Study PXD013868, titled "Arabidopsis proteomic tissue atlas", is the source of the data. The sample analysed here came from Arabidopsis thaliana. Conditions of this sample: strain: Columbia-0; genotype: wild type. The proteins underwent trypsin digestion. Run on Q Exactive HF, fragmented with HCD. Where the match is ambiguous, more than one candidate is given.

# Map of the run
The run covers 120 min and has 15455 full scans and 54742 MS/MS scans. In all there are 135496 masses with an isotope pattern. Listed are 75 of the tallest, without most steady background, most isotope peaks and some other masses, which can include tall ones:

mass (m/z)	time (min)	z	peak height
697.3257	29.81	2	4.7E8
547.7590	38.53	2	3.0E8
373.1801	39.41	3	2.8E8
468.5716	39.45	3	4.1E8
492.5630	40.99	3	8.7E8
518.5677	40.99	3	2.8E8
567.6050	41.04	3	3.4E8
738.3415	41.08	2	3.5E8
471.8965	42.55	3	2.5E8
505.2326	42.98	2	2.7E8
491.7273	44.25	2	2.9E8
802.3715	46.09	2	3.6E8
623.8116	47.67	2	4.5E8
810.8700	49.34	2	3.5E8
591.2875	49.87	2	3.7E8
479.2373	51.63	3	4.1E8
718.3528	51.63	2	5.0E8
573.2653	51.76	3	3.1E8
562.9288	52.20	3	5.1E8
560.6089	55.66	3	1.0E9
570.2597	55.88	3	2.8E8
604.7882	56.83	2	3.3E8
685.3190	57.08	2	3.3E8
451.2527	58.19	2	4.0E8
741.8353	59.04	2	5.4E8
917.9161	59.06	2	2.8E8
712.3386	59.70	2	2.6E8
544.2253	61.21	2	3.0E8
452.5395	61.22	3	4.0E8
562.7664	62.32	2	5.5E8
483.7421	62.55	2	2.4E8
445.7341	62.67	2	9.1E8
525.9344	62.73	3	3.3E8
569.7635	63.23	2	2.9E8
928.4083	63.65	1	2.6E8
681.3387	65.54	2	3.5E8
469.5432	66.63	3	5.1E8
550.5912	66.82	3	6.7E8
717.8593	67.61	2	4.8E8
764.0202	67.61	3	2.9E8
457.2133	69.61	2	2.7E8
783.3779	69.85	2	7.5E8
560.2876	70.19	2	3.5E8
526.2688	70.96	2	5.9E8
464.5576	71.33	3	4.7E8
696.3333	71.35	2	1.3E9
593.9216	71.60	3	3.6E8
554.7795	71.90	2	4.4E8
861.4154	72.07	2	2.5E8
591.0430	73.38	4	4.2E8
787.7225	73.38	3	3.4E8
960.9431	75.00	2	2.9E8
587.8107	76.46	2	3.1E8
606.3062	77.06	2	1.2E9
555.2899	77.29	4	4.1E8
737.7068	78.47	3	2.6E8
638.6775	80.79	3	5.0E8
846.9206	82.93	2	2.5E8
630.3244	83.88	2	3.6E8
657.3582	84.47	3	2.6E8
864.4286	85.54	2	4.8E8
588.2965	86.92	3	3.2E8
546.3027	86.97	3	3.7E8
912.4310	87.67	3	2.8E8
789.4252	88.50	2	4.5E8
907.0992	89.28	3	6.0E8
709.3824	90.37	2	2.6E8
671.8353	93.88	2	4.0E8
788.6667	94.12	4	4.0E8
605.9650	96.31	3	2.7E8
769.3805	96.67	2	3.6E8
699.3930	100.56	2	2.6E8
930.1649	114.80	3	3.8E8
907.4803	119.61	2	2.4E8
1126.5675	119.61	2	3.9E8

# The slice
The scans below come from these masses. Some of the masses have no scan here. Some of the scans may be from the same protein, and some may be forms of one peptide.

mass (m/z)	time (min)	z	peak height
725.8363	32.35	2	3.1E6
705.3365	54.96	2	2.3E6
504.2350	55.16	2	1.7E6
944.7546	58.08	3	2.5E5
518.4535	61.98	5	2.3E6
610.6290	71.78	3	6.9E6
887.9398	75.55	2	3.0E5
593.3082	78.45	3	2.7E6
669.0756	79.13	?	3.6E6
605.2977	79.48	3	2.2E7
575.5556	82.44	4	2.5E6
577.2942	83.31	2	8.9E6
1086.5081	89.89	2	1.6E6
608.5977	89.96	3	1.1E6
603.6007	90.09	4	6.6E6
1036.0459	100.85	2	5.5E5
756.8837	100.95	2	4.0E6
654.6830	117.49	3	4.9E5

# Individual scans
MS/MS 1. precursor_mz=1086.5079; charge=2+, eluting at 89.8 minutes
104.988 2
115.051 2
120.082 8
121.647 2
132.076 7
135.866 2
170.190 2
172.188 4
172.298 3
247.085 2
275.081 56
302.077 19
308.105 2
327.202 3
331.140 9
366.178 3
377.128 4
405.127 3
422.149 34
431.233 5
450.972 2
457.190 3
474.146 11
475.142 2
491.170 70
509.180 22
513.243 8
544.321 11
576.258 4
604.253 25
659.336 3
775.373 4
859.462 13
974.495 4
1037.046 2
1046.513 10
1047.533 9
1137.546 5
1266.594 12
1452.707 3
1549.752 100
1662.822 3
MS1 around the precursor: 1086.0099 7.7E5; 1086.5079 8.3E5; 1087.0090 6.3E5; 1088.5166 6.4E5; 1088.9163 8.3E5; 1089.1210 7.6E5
Possible sequences:
#1 NC[+57.0215]FSIPSVEYDSIDIQQR via the M+1 peak	0.99
What each peak is:
104.988 2 n/a
115.051 2 n/a
120.082 8 imm(F)
121.647 2 n/a
132.076 7 n/a
135.866 2 n/a
170.190 2 n/a
172.188 4 n/a
172.298 3 n/a
247.085 2 a2
275.081 56 b2
302.077 19 n/a
308.105 2 int. C[+57.0215]F
327.202 3 n/a
331.140 9 n/a
366.178 3 n/a
377.128 4 n/a
405.127 3 b3-17
422.149 34 b3
431.233 5 y3
450.972 2 n/a
457.190 3 n/a
474.146 11 n/a
475.142 2 n/a
491.170 70 b4-18
509.180 22 b4
513.243 8 n/a
544.321 11 y4
576.258 4 n/a
604.253 25 b5-18
659.336 3 y5
775.373 4 y13^2+
859.462 13 y7
974.495 4 y8
1037.046 2 n/a
1046.513 10 n/a
1047.533 9 n/a
1137.546 5 y9
1266.594 12 y10
1452.707 3 y12
1549.752 100 y13
1662.822 3 y14

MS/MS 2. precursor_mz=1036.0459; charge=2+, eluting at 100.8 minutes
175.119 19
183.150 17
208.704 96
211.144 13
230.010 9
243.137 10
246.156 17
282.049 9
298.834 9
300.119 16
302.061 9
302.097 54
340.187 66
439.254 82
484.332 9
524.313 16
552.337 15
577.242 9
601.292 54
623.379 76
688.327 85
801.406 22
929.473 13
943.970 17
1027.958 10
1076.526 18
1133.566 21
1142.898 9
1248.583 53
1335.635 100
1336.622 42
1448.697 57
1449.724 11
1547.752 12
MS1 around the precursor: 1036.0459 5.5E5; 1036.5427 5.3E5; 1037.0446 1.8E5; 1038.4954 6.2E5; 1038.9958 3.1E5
Possible sequences:
#1 ALPLEVISN[+0.9840]GFQISPEEAR	0.90
What each peak is:
175.119 19 y1
183.150 17 int. LP-28
208.704 96 n/a
211.144 13 int. LP
230.010 9 n/a
243.137 10 n/a
246.156 17 y2
282.049 9 n/a
298.834 9 n/a
300.119 16 n/a
302.061 9 n/a
302.097 54 n/a
340.187 66 int. PLE
439.254 82 int. PLEV
484.332 9 n/a
524.313 16 b5
552.337 15 int. PLEVI
577.242 9 n/a
601.292 54 y5
623.379 76 b6
688.327 85 y6
801.406 22 y7
929.473 13 y8
943.970 17 y17^2+
1027.958 10 n/a
1076.526 18 y9
1133.566 21 y10
1142.898 9 n/a
1248.583 53 y11
1335.635 100 y12
1336.622 42 n/a
1448.697 57 y13
1449.724 11 n/a
1547.752 12 y14

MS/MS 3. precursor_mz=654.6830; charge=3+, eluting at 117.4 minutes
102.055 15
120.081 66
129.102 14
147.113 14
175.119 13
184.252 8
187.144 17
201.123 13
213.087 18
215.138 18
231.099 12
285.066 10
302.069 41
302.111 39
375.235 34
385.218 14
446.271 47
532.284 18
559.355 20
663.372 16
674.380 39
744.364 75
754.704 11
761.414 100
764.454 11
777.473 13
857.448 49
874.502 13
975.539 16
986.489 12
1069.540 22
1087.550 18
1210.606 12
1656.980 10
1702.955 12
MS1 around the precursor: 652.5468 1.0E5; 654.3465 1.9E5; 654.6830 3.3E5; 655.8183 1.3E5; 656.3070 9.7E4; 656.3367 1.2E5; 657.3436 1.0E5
Possible sequences:
#1 RLDFPDLETLSDLASLR via the M+1 peak	0.99
What each peak is:
102.055 15 imm(E)
120.081 66 imm(F)
129.102 14 n/a
147.113 14 n/a
175.119 13 y1
184.252 8 n/a
187.144 17 int. TL-28
201.123 13 int. LS
213.087 18 int. PD
215.138 18 int. TL
231.099 12 int. ET
285.066 10 n/a
302.069 41 n/a
302.111 39 n/a
375.235 34 y3
385.218 14 b3
446.271 47 y4
532.284 18 b4
559.355 20 y5
663.372 16 n/a
674.380 39 y6
744.364 75 b6
754.704 11 n/a
761.414 100 y7
764.454 11 n/a
777.473 13 n/a
857.448 49 b7
874.502 13 y8
975.539 16 y9
986.489 12 b8
1069.540 22 b9-18
1087.550 18 b9
1210.606 12 n/a
1656.980 10 n/a
1702.955 12 n/a

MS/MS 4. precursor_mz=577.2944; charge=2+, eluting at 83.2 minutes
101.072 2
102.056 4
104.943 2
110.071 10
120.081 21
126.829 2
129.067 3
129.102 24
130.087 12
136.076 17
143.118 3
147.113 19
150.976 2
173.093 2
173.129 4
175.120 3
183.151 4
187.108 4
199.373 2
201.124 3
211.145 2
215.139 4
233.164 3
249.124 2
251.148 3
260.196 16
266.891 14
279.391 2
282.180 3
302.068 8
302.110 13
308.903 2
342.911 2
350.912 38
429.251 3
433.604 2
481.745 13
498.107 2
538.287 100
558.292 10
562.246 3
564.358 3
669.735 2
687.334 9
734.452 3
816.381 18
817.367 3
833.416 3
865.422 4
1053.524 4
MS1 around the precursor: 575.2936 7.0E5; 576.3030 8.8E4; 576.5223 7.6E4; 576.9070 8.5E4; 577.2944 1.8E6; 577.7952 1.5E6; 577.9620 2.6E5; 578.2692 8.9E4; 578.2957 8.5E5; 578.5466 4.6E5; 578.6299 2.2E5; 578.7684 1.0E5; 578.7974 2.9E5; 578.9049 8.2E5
Possible sequences: not identified

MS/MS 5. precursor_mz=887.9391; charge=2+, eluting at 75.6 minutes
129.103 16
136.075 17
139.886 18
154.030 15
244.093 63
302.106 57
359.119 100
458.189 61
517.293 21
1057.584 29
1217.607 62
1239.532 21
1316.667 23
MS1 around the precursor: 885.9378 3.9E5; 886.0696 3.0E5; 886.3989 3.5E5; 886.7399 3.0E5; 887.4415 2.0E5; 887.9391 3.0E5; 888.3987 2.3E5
Possible sequences:
#1 NEDVVC[+57.0215]GDGVVLEQIK via the M+1 peak	0.90
What each peak is:
129.103 16 y1-18
136.075 17 n/a
139.886 18 n/a
154.030 15 n/a
244.093 63 b2
302.106 57 n/a
359.119 100 b3
458.189 61 b4
517.293 21 y4
1057.584 29 y10
1217.607 62 y11
1239.532 21 n/a
1316.667 23 y12

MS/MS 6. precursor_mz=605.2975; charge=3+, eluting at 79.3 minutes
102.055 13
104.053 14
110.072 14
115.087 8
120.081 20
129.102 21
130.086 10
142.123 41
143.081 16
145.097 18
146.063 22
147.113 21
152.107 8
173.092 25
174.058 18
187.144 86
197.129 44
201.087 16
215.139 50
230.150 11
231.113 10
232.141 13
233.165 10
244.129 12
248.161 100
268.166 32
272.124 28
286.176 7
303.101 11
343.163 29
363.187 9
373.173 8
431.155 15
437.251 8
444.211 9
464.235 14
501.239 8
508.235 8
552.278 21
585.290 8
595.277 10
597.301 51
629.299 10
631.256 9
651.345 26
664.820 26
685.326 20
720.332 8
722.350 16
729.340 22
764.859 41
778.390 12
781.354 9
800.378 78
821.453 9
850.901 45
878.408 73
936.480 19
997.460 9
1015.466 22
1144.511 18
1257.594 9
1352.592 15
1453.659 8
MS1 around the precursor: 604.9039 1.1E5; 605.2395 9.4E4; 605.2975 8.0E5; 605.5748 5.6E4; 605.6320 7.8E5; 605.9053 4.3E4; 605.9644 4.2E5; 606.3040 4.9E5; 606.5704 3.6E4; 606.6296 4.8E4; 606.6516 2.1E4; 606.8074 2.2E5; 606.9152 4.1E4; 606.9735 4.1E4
Possible sequences:
#1 ITAAEALEHPWMTDTK	0.99
What each peak is:
102.055 13 imm(E)
104.053 14 imm(M)
110.072 14 imm(H)
115.087 8 int. AA-28
120.081 20 n/a
129.102 21 y1-18
130.086 10 y1-17
142.123 41 n/a
143.081 16 int. AA
145.097 18 n/a
146.063 22 n/a
147.113 21 y1
152.107 8 n/a
173.092 25 y3-18^2+
174.058 18 n/a
187.144 86 a2
197.129 44 b2-18
201.087 16 int. AE
215.139 50 b2
230.150 11 y2-18
231.113 10 n/a
232.141 13 n/a
233.165 10 n/a
244.129 12 int. TAA
248.161 100 y2
268.166 32 b3-18
272.124 28 int. AAE
286.176 7 b3
303.101 11 n/a
343.163 29 int. AAEA
363.187 9 y3
373.173 8 int. TAAE
431.155 15 n/a
437.251 8 n/a
444.211 9 n/a
464.235 14 y4
501.239 8 n/a
508.235 8 y8^2+
552.278 21 n/a
585.290 8 n/a
595.277 10 y5
597.301 51 n/a
629.299 10 y10^2+
631.256 9 int. PWMTD
651.345 26 n/a
664.820 26 y11^2+
685.326 20 n/a
720.332 8 y12-18^2+
722.350 16 n/a
729.340 22 y12^2+
764.859 41 y13^2+
778.390 12 n/a
781.354 9 y6
800.378 78 y14^2+
821.453 9 n/a
850.901 45 y15^2+
878.408 73 y7
936.480 19 b9
997.460 9 y8-18
1015.466 22 y8
1144.511 18 y9
1257.594 9 y10
1352.592 15 n/a
1453.659 8 n/a

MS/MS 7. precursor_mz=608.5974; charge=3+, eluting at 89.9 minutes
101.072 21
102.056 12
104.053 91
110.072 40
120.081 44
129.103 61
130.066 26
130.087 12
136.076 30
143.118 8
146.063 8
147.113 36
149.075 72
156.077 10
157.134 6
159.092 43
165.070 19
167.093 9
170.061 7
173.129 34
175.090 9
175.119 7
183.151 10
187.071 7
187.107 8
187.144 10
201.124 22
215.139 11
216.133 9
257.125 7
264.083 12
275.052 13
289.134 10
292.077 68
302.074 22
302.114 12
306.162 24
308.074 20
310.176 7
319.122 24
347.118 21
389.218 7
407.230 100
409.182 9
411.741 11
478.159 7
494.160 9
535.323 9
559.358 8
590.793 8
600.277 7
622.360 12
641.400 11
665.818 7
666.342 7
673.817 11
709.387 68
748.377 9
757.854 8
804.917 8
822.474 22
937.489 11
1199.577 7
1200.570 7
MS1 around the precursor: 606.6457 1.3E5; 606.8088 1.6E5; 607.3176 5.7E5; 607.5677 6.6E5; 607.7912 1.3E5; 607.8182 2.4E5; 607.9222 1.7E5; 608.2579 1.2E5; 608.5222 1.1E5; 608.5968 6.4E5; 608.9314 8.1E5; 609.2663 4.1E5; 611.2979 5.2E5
Possible sequences:
#1 MC[+57.0215]WFDM[+15.9949]DLSSKPYK	0.99
What each peak is:
101.072 21 n/a
102.056 12 n/a
104.053 91 imm(M)
110.072 40 n/a
120.081 44 imm(F)
129.103 61 y1-18
130.066 26 n/a
130.087 12 y1-17
136.076 30 imm(Y)
143.118 8 n/a
146.063 8 n/a
147.113 36 y1
149.075 72 n/a
156.077 10 n/a
157.134 6 n/a
159.092 43 imm(W)
165.070 19 n/a
167.093 9 n/a
170.061 7 n/a
173.129 34 int. LS-28
175.090 9 n/a
175.119 7 n/a
183.151 10 n/a
187.071 7 n/a
187.107 8 n/a
187.144 10 n/a
201.124 22 int. LS
215.139 11 n/a
216.133 9 int. SK
257.125 7 n/a
264.083 12 a2
275.052 13 n/a
289.134 10 n/a
292.077 68 b2
302.074 22 n/a
302.114 12 n/a
306.162 24 n/a
308.074 20 n/a
310.176 7 y2
319.122 24 int. C[+57.0215]W-28
347.118 21 int. C[+57.0215]W
389.218 7 y3-18
407.230 100 y3
409.182 9 n/a
411.741 11 y7^2+
478.159 7 b3
494.160 9 n/a
535.323 9 y4
559.358 8 n/a
590.793 8 n/a
600.277 7 y10^2+
622.360 12 y5
641.400 11 n/a
665.818 7 n/a
666.342 7 n/a
673.817 11 y11^2+
709.387 68 y6
748.377 9 n/a
757.854 8 y12-18^2+
804.917 8 n/a
822.474 22 y7
937.489 11 y8
1199.577 7 y10
1200.570 7 y10 iso1

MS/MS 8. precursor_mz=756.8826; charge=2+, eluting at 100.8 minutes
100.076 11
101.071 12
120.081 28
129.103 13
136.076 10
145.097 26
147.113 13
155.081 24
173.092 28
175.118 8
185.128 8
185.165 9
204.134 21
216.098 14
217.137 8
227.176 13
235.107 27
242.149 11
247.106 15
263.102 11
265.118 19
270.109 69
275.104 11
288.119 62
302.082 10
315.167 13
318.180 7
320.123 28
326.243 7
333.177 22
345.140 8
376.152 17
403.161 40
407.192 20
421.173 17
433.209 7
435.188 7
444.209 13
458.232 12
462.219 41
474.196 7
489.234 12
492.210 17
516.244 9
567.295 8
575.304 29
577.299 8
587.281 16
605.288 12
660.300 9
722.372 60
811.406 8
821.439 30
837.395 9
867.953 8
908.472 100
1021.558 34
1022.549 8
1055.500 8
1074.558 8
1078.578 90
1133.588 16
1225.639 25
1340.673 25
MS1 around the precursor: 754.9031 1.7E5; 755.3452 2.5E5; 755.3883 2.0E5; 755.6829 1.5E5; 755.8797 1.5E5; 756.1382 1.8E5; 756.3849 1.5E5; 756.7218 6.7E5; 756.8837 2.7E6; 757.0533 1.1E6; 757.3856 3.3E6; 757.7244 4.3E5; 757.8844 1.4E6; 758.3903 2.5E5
Possible sequences:
#1 ATDFGLSVFIEEGK	0.99
What each peak is:
100.076 11 n/a
101.071 12 n/a
120.081 28 imm(F)
129.103 13 y1-18
136.076 10 n/a
145.097 26 a2
147.113 13 y1
155.081 24 b2-18
173.092 28 b2
175.118 8 n/a
185.128 8 n/a
185.165 9 n/a
204.134 21 y2
216.098 14 n/a
217.137 8 n/a
227.176 13 n/a
235.107 27 int. DF-28
242.149 11 n/a
247.106 15 n/a
263.102 11 int. DF
265.118 19 n/a
270.109 69 b3-18
275.104 11 n/a
288.119 62 b3
302.082 10 n/a
315.167 13 y3-18
318.180 7 int. FGL
320.123 28 int. DFG
326.243 7 n/a
333.177 22 y3
345.140 8 n/a
376.152 17 n/a
403.161 40 n/a
407.192 20 a4
421.173 17 int. TDFG
433.209 7 int. DFGL
435.188 7 b4
444.209 13 y4-18
458.232 12 n/a
462.219 41 y4
474.196 7 b5-18
489.234 12 n/a
492.210 17 b5
516.244 9 n/a
567.295 8 n/a
575.304 29 y5
577.299 8 a6
587.281 16 b6-18
605.288 12 b6
660.300 9 n/a
722.372 60 y6
811.406 8 n/a
821.439 30 y7
837.395 9 n/a
867.953 8 n/a
908.472 100 y8
1021.558 34 y9
1022.549 8 n/a
1055.500 8 n/a
1074.558 8 n/a
1078.578 90 y10
1133.588 16 n/a
1225.639 25 y11
1340.673 25 y12

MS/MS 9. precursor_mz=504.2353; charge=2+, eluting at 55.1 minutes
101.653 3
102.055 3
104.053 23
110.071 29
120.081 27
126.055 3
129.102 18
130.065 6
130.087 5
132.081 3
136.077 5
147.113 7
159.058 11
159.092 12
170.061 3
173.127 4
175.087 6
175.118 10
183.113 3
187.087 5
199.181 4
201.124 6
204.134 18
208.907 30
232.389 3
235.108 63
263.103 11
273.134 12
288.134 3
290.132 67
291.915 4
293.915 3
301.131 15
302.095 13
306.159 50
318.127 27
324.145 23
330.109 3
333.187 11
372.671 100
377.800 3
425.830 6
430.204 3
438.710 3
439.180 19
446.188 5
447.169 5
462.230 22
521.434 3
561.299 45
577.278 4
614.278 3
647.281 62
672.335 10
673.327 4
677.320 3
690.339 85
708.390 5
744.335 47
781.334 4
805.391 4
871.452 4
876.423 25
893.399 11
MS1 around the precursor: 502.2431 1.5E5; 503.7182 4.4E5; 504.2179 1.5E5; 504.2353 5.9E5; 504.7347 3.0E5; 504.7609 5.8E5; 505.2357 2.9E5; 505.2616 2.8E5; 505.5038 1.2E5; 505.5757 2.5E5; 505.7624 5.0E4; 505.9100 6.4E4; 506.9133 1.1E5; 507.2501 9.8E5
Possible sequences:
#1 MWEVETGR	0.99
What each peak is:
101.653 3 n/a
102.055 3 imm(E)
104.053 23 imm(M)
110.071 29 n/a
120.081 27 n/a
126.055 3 n/a
129.102 18 n/a
130.065 6 n/a
130.087 5 n/a
132.081 3 n/a
136.077 5 n/a
147.113 7 n/a
159.058 11 n/a
159.092 12 imm(W)
170.061 3 n/a
173.127 4 n/a
175.087 6 n/a
175.118 10 y1
183.113 3 n/a
187.087 5 n/a
199.181 4 n/a
201.124 6 n/a
204.134 18 n/a
208.907 30 n/a
232.389 3 n/a
235.108 63 n/a
263.103 11 n/a
273.134 12 n/a
288.134 3 n/a
290.132 67 a2
291.915 4 n/a
293.915 3 n/a
301.131 15 n/a
302.095 13 n/a
306.159 50 n/a
318.127 27 b2
324.145 23 n/a
330.109 3 n/a
333.187 11 y3
372.671 100 n/a
377.800 3 n/a
425.830 6 n/a
430.204 3 y7-17^2+
438.710 3 y7^2+
439.180 19 n/a
446.188 5 n/a
447.169 5 b3
462.230 22 y4
521.434 3 n/a
561.299 45 y5
577.278 4 n/a
614.278 3 n/a
647.281 62 n/a
672.335 10 y6-18
673.327 4 n/a
677.320 3 n/a
690.339 85 y6
708.390 5 n/a
744.335 47 n/a
781.334 4 n/a
805.391 4 n/a
871.452 4 n/a
876.423 25 y7
893.399 11 n/a
Looks chimeric with: HYYLLDGK [z=2] - 147.113 = y1 | 204.134 = y2 | 301.131 = b2 | 577.278 = b4 | 708.390 = y6 | 805.391 = b6 | 871.452 = y7

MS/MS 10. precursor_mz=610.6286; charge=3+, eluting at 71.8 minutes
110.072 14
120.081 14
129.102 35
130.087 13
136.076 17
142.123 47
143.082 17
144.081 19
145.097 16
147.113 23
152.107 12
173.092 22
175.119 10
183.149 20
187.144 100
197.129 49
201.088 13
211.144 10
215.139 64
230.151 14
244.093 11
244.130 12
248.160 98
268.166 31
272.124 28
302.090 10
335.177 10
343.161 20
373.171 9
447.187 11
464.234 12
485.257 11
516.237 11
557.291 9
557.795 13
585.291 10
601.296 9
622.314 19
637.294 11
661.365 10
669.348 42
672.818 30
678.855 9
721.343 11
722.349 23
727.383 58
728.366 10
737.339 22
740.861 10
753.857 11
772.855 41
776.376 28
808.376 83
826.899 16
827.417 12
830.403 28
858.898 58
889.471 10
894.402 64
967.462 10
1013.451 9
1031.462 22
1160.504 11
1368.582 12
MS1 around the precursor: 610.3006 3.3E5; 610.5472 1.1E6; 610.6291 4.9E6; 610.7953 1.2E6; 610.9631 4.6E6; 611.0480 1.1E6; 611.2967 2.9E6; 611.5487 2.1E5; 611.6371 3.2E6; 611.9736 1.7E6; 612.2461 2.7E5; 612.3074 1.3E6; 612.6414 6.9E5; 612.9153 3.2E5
Relative to scan 6, this peptide measures about 15.99 Da heavier. Shared peaks include scan 6's b2, y1, y2 and y4. Moved by the same mass, divided by the ion's charge: that scan's y7 to 894.402, y8 to 1031.462, y8^2+ to 516.237, y9 to 1160.504, y10^2+ to 637.294.
Possible sequences:
#1 ITAAEALEHPWM[+15.9949]TDTK	0.99
What each peak is:
110.072 14 imm(H)
120.081 14 n/a
129.102 35 y1-18
130.087 13 y1-17
136.076 17 n/a
142.123 47 n/a
143.082 17 int. AA
144.081 19 n/a
145.097 16 n/a
147.113 23 y1
152.107 12 n/a
173.092 22 y3-18^2+
175.119 10 n/a
183.149 20 n/a
187.144 100 a2
197.129 49 b2-18
201.088 13 int. AE
211.144 10 n/a
215.139 64 b2
230.151 14 y2-18
244.093 11 n/a
244.130 12 int. TAA
248.160 98 y2
268.166 31 b3-18
272.124 28 int. AAE
302.090 10 n/a
335.177 10 n/a
343.161 20 int. AAEA
373.171 9 int. TAAE
447.187 11 n/a
464.234 12 y4
485.257 11 n/a
516.237 11 y8^2+
557.291 9 b6
557.795 13 n/a
585.291 10 n/a
601.296 9 n/a
622.314 19 n/a
637.294 11 y10^2+
661.365 10 n/a
669.348 42 n/a
672.818 30 y11^2+
678.855 9 n/a
721.343 11 n/a
722.349 23 n/a
727.383 58 n/a
728.366 10 n/a
737.339 22 y12^2+
740.861 10 y13-64^2+
753.857 11 n/a
772.855 41 y13^2+
776.376 28 y14-64^2+
808.376 83 y14^2+
826.899 16 y15-64^2+
827.417 12 n/a
830.403 28 y7-64
858.898 58 y15^2+
889.471 10 n/a
894.402 64 y7
967.462 10 y8-64
1013.451 9 y8-18
1031.462 22 y8
1160.504 11 y9
1368.582 12 n/a

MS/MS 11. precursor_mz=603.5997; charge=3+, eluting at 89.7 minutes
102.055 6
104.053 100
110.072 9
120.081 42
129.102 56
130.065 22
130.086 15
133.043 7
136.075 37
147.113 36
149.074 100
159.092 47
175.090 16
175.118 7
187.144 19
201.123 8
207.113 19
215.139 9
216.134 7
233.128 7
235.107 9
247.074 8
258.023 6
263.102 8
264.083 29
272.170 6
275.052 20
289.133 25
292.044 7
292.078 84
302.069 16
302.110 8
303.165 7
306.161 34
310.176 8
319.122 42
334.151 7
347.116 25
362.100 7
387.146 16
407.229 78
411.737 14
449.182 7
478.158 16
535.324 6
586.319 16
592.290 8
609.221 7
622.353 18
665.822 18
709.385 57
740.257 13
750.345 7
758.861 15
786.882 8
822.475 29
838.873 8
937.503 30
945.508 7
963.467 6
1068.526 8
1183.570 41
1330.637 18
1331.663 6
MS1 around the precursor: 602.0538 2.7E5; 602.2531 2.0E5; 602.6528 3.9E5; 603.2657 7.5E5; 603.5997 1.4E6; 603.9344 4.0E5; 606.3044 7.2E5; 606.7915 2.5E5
Possible sequences:
#1 MC[+57.0215]WFDMDLSSKPYK via the M+1 peak	0.99
What each peak is:
102.055 6 n/a
104.053 100 imm(M)
110.072 9 n/a
120.081 42 imm(F)
129.102 56 y1-18
130.065 22 n/a
130.086 15 y1-17
133.043 7 imm(C(cam))
136.075 37 imm(Y)
147.113 36 y1
149.074 100 n/a
159.092 47 imm(W)
175.090 16 n/a
175.118 7 n/a
187.144 19 n/a
201.123 8 int. LS
207.113 19 n/a
215.139 9 n/a
216.134 7 int. SK
233.128 7 n/a
235.107 9 int. FD-28
247.074 8 int. DM
258.023 6 n/a
263.102 8 int. FD
264.083 29 a2
272.170 6 n/a
275.052 20 n/a
289.133 25 n/a
292.044 7 n/a
292.078 84 b2
302.069 16 n/a
302.110 8 n/a
303.165 7 y5-17^2+
306.161 34 n/a
310.176 8 y2
319.122 42 int. C[+57.0215]W-28
334.151 7 n/a
347.116 25 int. C[+57.0215]W
362.100 7 int. DMD
387.146 16 n/a
407.229 78 y3
411.737 14 y7^2+
449.182 7 int. WFD
478.158 16 b3
535.324 6 y4
586.319 16 n/a
592.290 8 y10^2+
609.221 7 n/a
622.353 18 y5
665.822 18 y11^2+
709.385 57 y6
740.257 13 b5
750.345 7 y12-17^2+
758.861 15 y12^2+
786.882 8 n/a
822.475 29 y7
838.873 8 y13^2+
937.503 30 y8
945.508 7 n/a
963.467 6 n/a
1068.526 8 y9
1183.570 41 y10
1330.637 18 y11
1331.663 6 n/a

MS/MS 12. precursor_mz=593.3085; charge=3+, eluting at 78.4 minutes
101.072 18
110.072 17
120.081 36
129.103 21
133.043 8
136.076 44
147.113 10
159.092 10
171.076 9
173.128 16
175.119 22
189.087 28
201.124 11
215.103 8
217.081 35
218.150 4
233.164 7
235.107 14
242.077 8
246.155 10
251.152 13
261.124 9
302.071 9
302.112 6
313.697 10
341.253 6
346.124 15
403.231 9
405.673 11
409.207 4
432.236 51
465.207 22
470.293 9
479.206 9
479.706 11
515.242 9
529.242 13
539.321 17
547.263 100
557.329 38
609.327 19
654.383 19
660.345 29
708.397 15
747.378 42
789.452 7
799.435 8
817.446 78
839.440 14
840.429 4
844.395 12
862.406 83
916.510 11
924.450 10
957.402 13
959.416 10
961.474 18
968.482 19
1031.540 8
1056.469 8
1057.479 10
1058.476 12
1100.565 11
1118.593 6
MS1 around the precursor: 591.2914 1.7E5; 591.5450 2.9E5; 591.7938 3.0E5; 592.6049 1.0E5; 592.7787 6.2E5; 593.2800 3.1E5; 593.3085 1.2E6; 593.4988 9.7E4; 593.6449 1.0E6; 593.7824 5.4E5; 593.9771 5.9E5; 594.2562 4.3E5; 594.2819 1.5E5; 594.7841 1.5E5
Possible sequences:
#1 KLVESPYVDSIDWAR	0.99
What each peak is:
101.072 18 n/a
110.072 17 n/a
120.081 36 n/a
129.103 21 n/a
133.043 8 n/a
136.076 44 imm(Y)
147.113 10 n/a
159.092 10 imm(W)
171.076 9 n/a
173.128 16 int. SI-28
175.119 22 y1
189.087 28 n/a
201.124 11 int. SI
215.103 8 int. VD
217.081 35 n/a
218.150 4 n/a
233.164 7 n/a
235.107 14 n/a
242.077 8 n/a
246.155 10 y2
251.152 13 n/a
261.124 9 int. PY
302.071 9 n/a
302.112 6 int. DW
313.697 10 n/a
341.253 6 b3
346.124 15 n/a
403.231 9 n/a
405.673 11 n/a
409.207 4 n/a
432.236 51 y3
465.207 22 n/a
470.293 9 b4
479.206 9 n/a
479.706 11 n/a
515.242 9 n/a
529.242 13 n/a
539.321 17 b5-18
547.263 100 y4
557.329 38 b5
609.327 19 n/a
654.383 19 b6
660.345 29 y5
708.397 15 n/a
747.378 42 y6
789.452 7 a7
799.435 8 b7-18
817.446 78 b7
839.440 14 n/a
840.429 4 n/a
844.395 12 y7-18
862.406 83 y7
916.510 11 b8
924.450 10 n/a
957.402 13 n/a
959.416 10 n/a
961.474 18 y8
968.482 19 n/a
1031.540 8 b9
1056.469 8 n/a
1057.479 10 n/a
1058.476 12 n/a
1100.565 11 b10-18
1118.593 6 n/a
Looks chimeric with: SEEMVSLFDK [z=2] - 147.113 = y1 | 217.081 = b2 | 346.124 = b3 | 409.207 = y3 | 609.327 = y5 | 708.397 = y6 | 968.482 = y8

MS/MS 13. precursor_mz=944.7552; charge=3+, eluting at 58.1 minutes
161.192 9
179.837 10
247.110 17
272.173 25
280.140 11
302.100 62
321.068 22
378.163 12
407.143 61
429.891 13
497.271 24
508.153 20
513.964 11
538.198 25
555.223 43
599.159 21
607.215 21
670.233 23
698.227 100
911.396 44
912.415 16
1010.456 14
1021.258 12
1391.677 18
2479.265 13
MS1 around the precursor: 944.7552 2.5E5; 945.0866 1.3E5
Possible sequences: unassigned

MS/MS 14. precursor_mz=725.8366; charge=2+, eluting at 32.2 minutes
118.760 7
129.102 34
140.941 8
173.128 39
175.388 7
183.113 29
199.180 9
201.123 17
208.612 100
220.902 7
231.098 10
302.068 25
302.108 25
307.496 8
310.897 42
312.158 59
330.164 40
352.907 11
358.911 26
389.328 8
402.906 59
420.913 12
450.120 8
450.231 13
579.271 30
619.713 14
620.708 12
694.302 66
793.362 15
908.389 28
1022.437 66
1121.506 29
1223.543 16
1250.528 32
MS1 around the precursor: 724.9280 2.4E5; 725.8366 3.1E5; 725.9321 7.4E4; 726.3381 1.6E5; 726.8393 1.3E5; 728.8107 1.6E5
Possible sequences:
#1 VTEVNDVDETSSR	0.99
What each peak is:
118.760 7 n/a
129.102 34 n/a
140.941 8 n/a
173.128 39 a2
175.388 7 n/a
183.113 29 b2-18
199.180 9 n/a
201.123 17 b2
208.612 100 n/a
220.902 7 n/a
231.098 10 int. TE
302.068 25 n/a
302.108 25 n/a
307.496 8 n/a
310.897 42 n/a
312.158 59 b3-18
330.164 40 b3
352.907 11 n/a
358.911 26 n/a
389.328 8 n/a
402.906 59 n/a
420.913 12 n/a
450.120 8 n/a
450.231 13 y4
579.271 30 y5
619.713 14 n/a
620.708 12 n/a
694.302 66 y6
793.362 15 y7
908.389 28 y8
1022.437 66 y9
1121.506 29 y10
1223.543 16 n/a
1250.528 32 y11

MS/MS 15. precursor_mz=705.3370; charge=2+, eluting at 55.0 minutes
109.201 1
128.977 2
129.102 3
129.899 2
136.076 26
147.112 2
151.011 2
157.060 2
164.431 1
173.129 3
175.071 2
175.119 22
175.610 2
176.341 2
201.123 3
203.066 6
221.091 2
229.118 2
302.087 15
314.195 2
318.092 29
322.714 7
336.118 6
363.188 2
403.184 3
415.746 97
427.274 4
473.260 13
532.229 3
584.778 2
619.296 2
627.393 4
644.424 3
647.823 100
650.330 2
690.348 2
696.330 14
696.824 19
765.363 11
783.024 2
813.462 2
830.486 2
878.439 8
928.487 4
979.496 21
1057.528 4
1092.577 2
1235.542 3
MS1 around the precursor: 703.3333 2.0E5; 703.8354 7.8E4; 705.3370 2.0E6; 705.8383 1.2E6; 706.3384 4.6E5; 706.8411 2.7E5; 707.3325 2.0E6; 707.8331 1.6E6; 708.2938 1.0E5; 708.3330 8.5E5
Possible sequences:
#1 SDDITIDSTVTDK	0.99
What each peak is:
109.201 1 n/a
128.977 2 n/a
129.102 3 y1-18
129.899 2 n/a
136.076 26 n/a
147.112 2 y1
151.011 2 n/a
157.060 2 n/a
164.431 1 n/a
173.129 3 n/a
175.071 2 a2
175.119 22 n/a
175.610 2 n/a
176.341 2 n/a
201.123 3 n/a
203.066 6 b2
221.091 2 n/a
229.118 2 n/a
302.087 15 n/a
314.195 2 n/a
318.092 29 b3
322.714 7 n/a
336.118 6 n/a
363.188 2 y3
403.184 3 int. DSTV
415.746 97 n/a
427.274 4 n/a
473.260 13 n/a
532.229 3 b5
584.778 2 n/a
619.296 2 n/a
627.393 4 n/a
644.424 3 n/a
647.823 100 n/a
650.330 2 y6
690.348 2 n/a
696.330 14 prec-18^2+
696.824 19 prec-17^2+
765.363 11 y7
783.024 2 n/a
813.462 2 n/a
830.486 2 n/a
878.439 8 y8
928.487 4 n/a
979.496 21 y9
1057.528 4 n/a
1092.577 2 y10
1235.542 3 n/a

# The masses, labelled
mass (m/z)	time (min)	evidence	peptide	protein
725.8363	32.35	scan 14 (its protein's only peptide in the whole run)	VTEVNDVDETSSR	F17A17.7 (rests on one peptide)
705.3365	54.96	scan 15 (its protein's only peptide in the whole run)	SDDITIDSTVTDK	T32E8.13 (rests on one peptide)
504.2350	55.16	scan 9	MWEVETGR	BOP1
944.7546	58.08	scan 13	not assigned	-
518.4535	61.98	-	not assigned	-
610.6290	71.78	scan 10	ITAAEALEHPWM[+15.9949]TDTK	CPK29
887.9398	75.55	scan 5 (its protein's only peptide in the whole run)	NEDVVC[+57.0215]GDGVVLEQIK via the M+1 peak	T32E8.13 (rests on one peptide)
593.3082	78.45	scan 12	KLVESPYVDSIDWAR	PGL3
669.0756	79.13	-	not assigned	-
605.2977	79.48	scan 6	ITAAEALEHPWMTDTK	CPK29
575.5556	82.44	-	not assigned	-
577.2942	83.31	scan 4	not assigned	-
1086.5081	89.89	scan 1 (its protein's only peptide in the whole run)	NC[+57.0215]FSIPSVEYDSIDIQQR via the M+1 peak	T32E8.13 (rests on one peptide)
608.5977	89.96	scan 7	MC[+57.0215]WFDM[+15.9949]DLSSKPYK	BOP1
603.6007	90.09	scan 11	MC[+57.0215]WFDMDLSSKPYK via the M+1 peak	BOP1
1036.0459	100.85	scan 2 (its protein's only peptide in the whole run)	ALPLEVISN[+0.9840]GFQISPEEAR	CRC (rests on one peptide)
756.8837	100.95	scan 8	ATDFGLSVFIEEGK	CPK29 (or a close relative)
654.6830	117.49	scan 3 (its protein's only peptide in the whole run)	RLDFPDLETLSDLASLR via the M+1 peak	T32E8.13 (rests on one peptide)

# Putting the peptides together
- Scans 1, 3, 5 and 15: 4 peptides of Putative phorbol ester / diacylglycerol binding protein; 61157-67783 (T32E8.13, Q9CA14). These scans cover residues 136-152, 158-175, 183-198 and 1319-1331 of its 1506 residues.
- Scans 6, 8 and 10: 2 peptides of Calcium-dependent protein kinase 29 (CPK29, Q8RWL2). These scans cover residues 228-241 and 332-347 of its 534 residues. 1 of the peptides could also come from a close relative.
- Scans 7, 9 and 11: 2 peptides of Ribosome biogenesis protein BOP1 homolog (BOP1, F4IH25). These scans cover residues 449-456 and 652-665 of its 753 residues.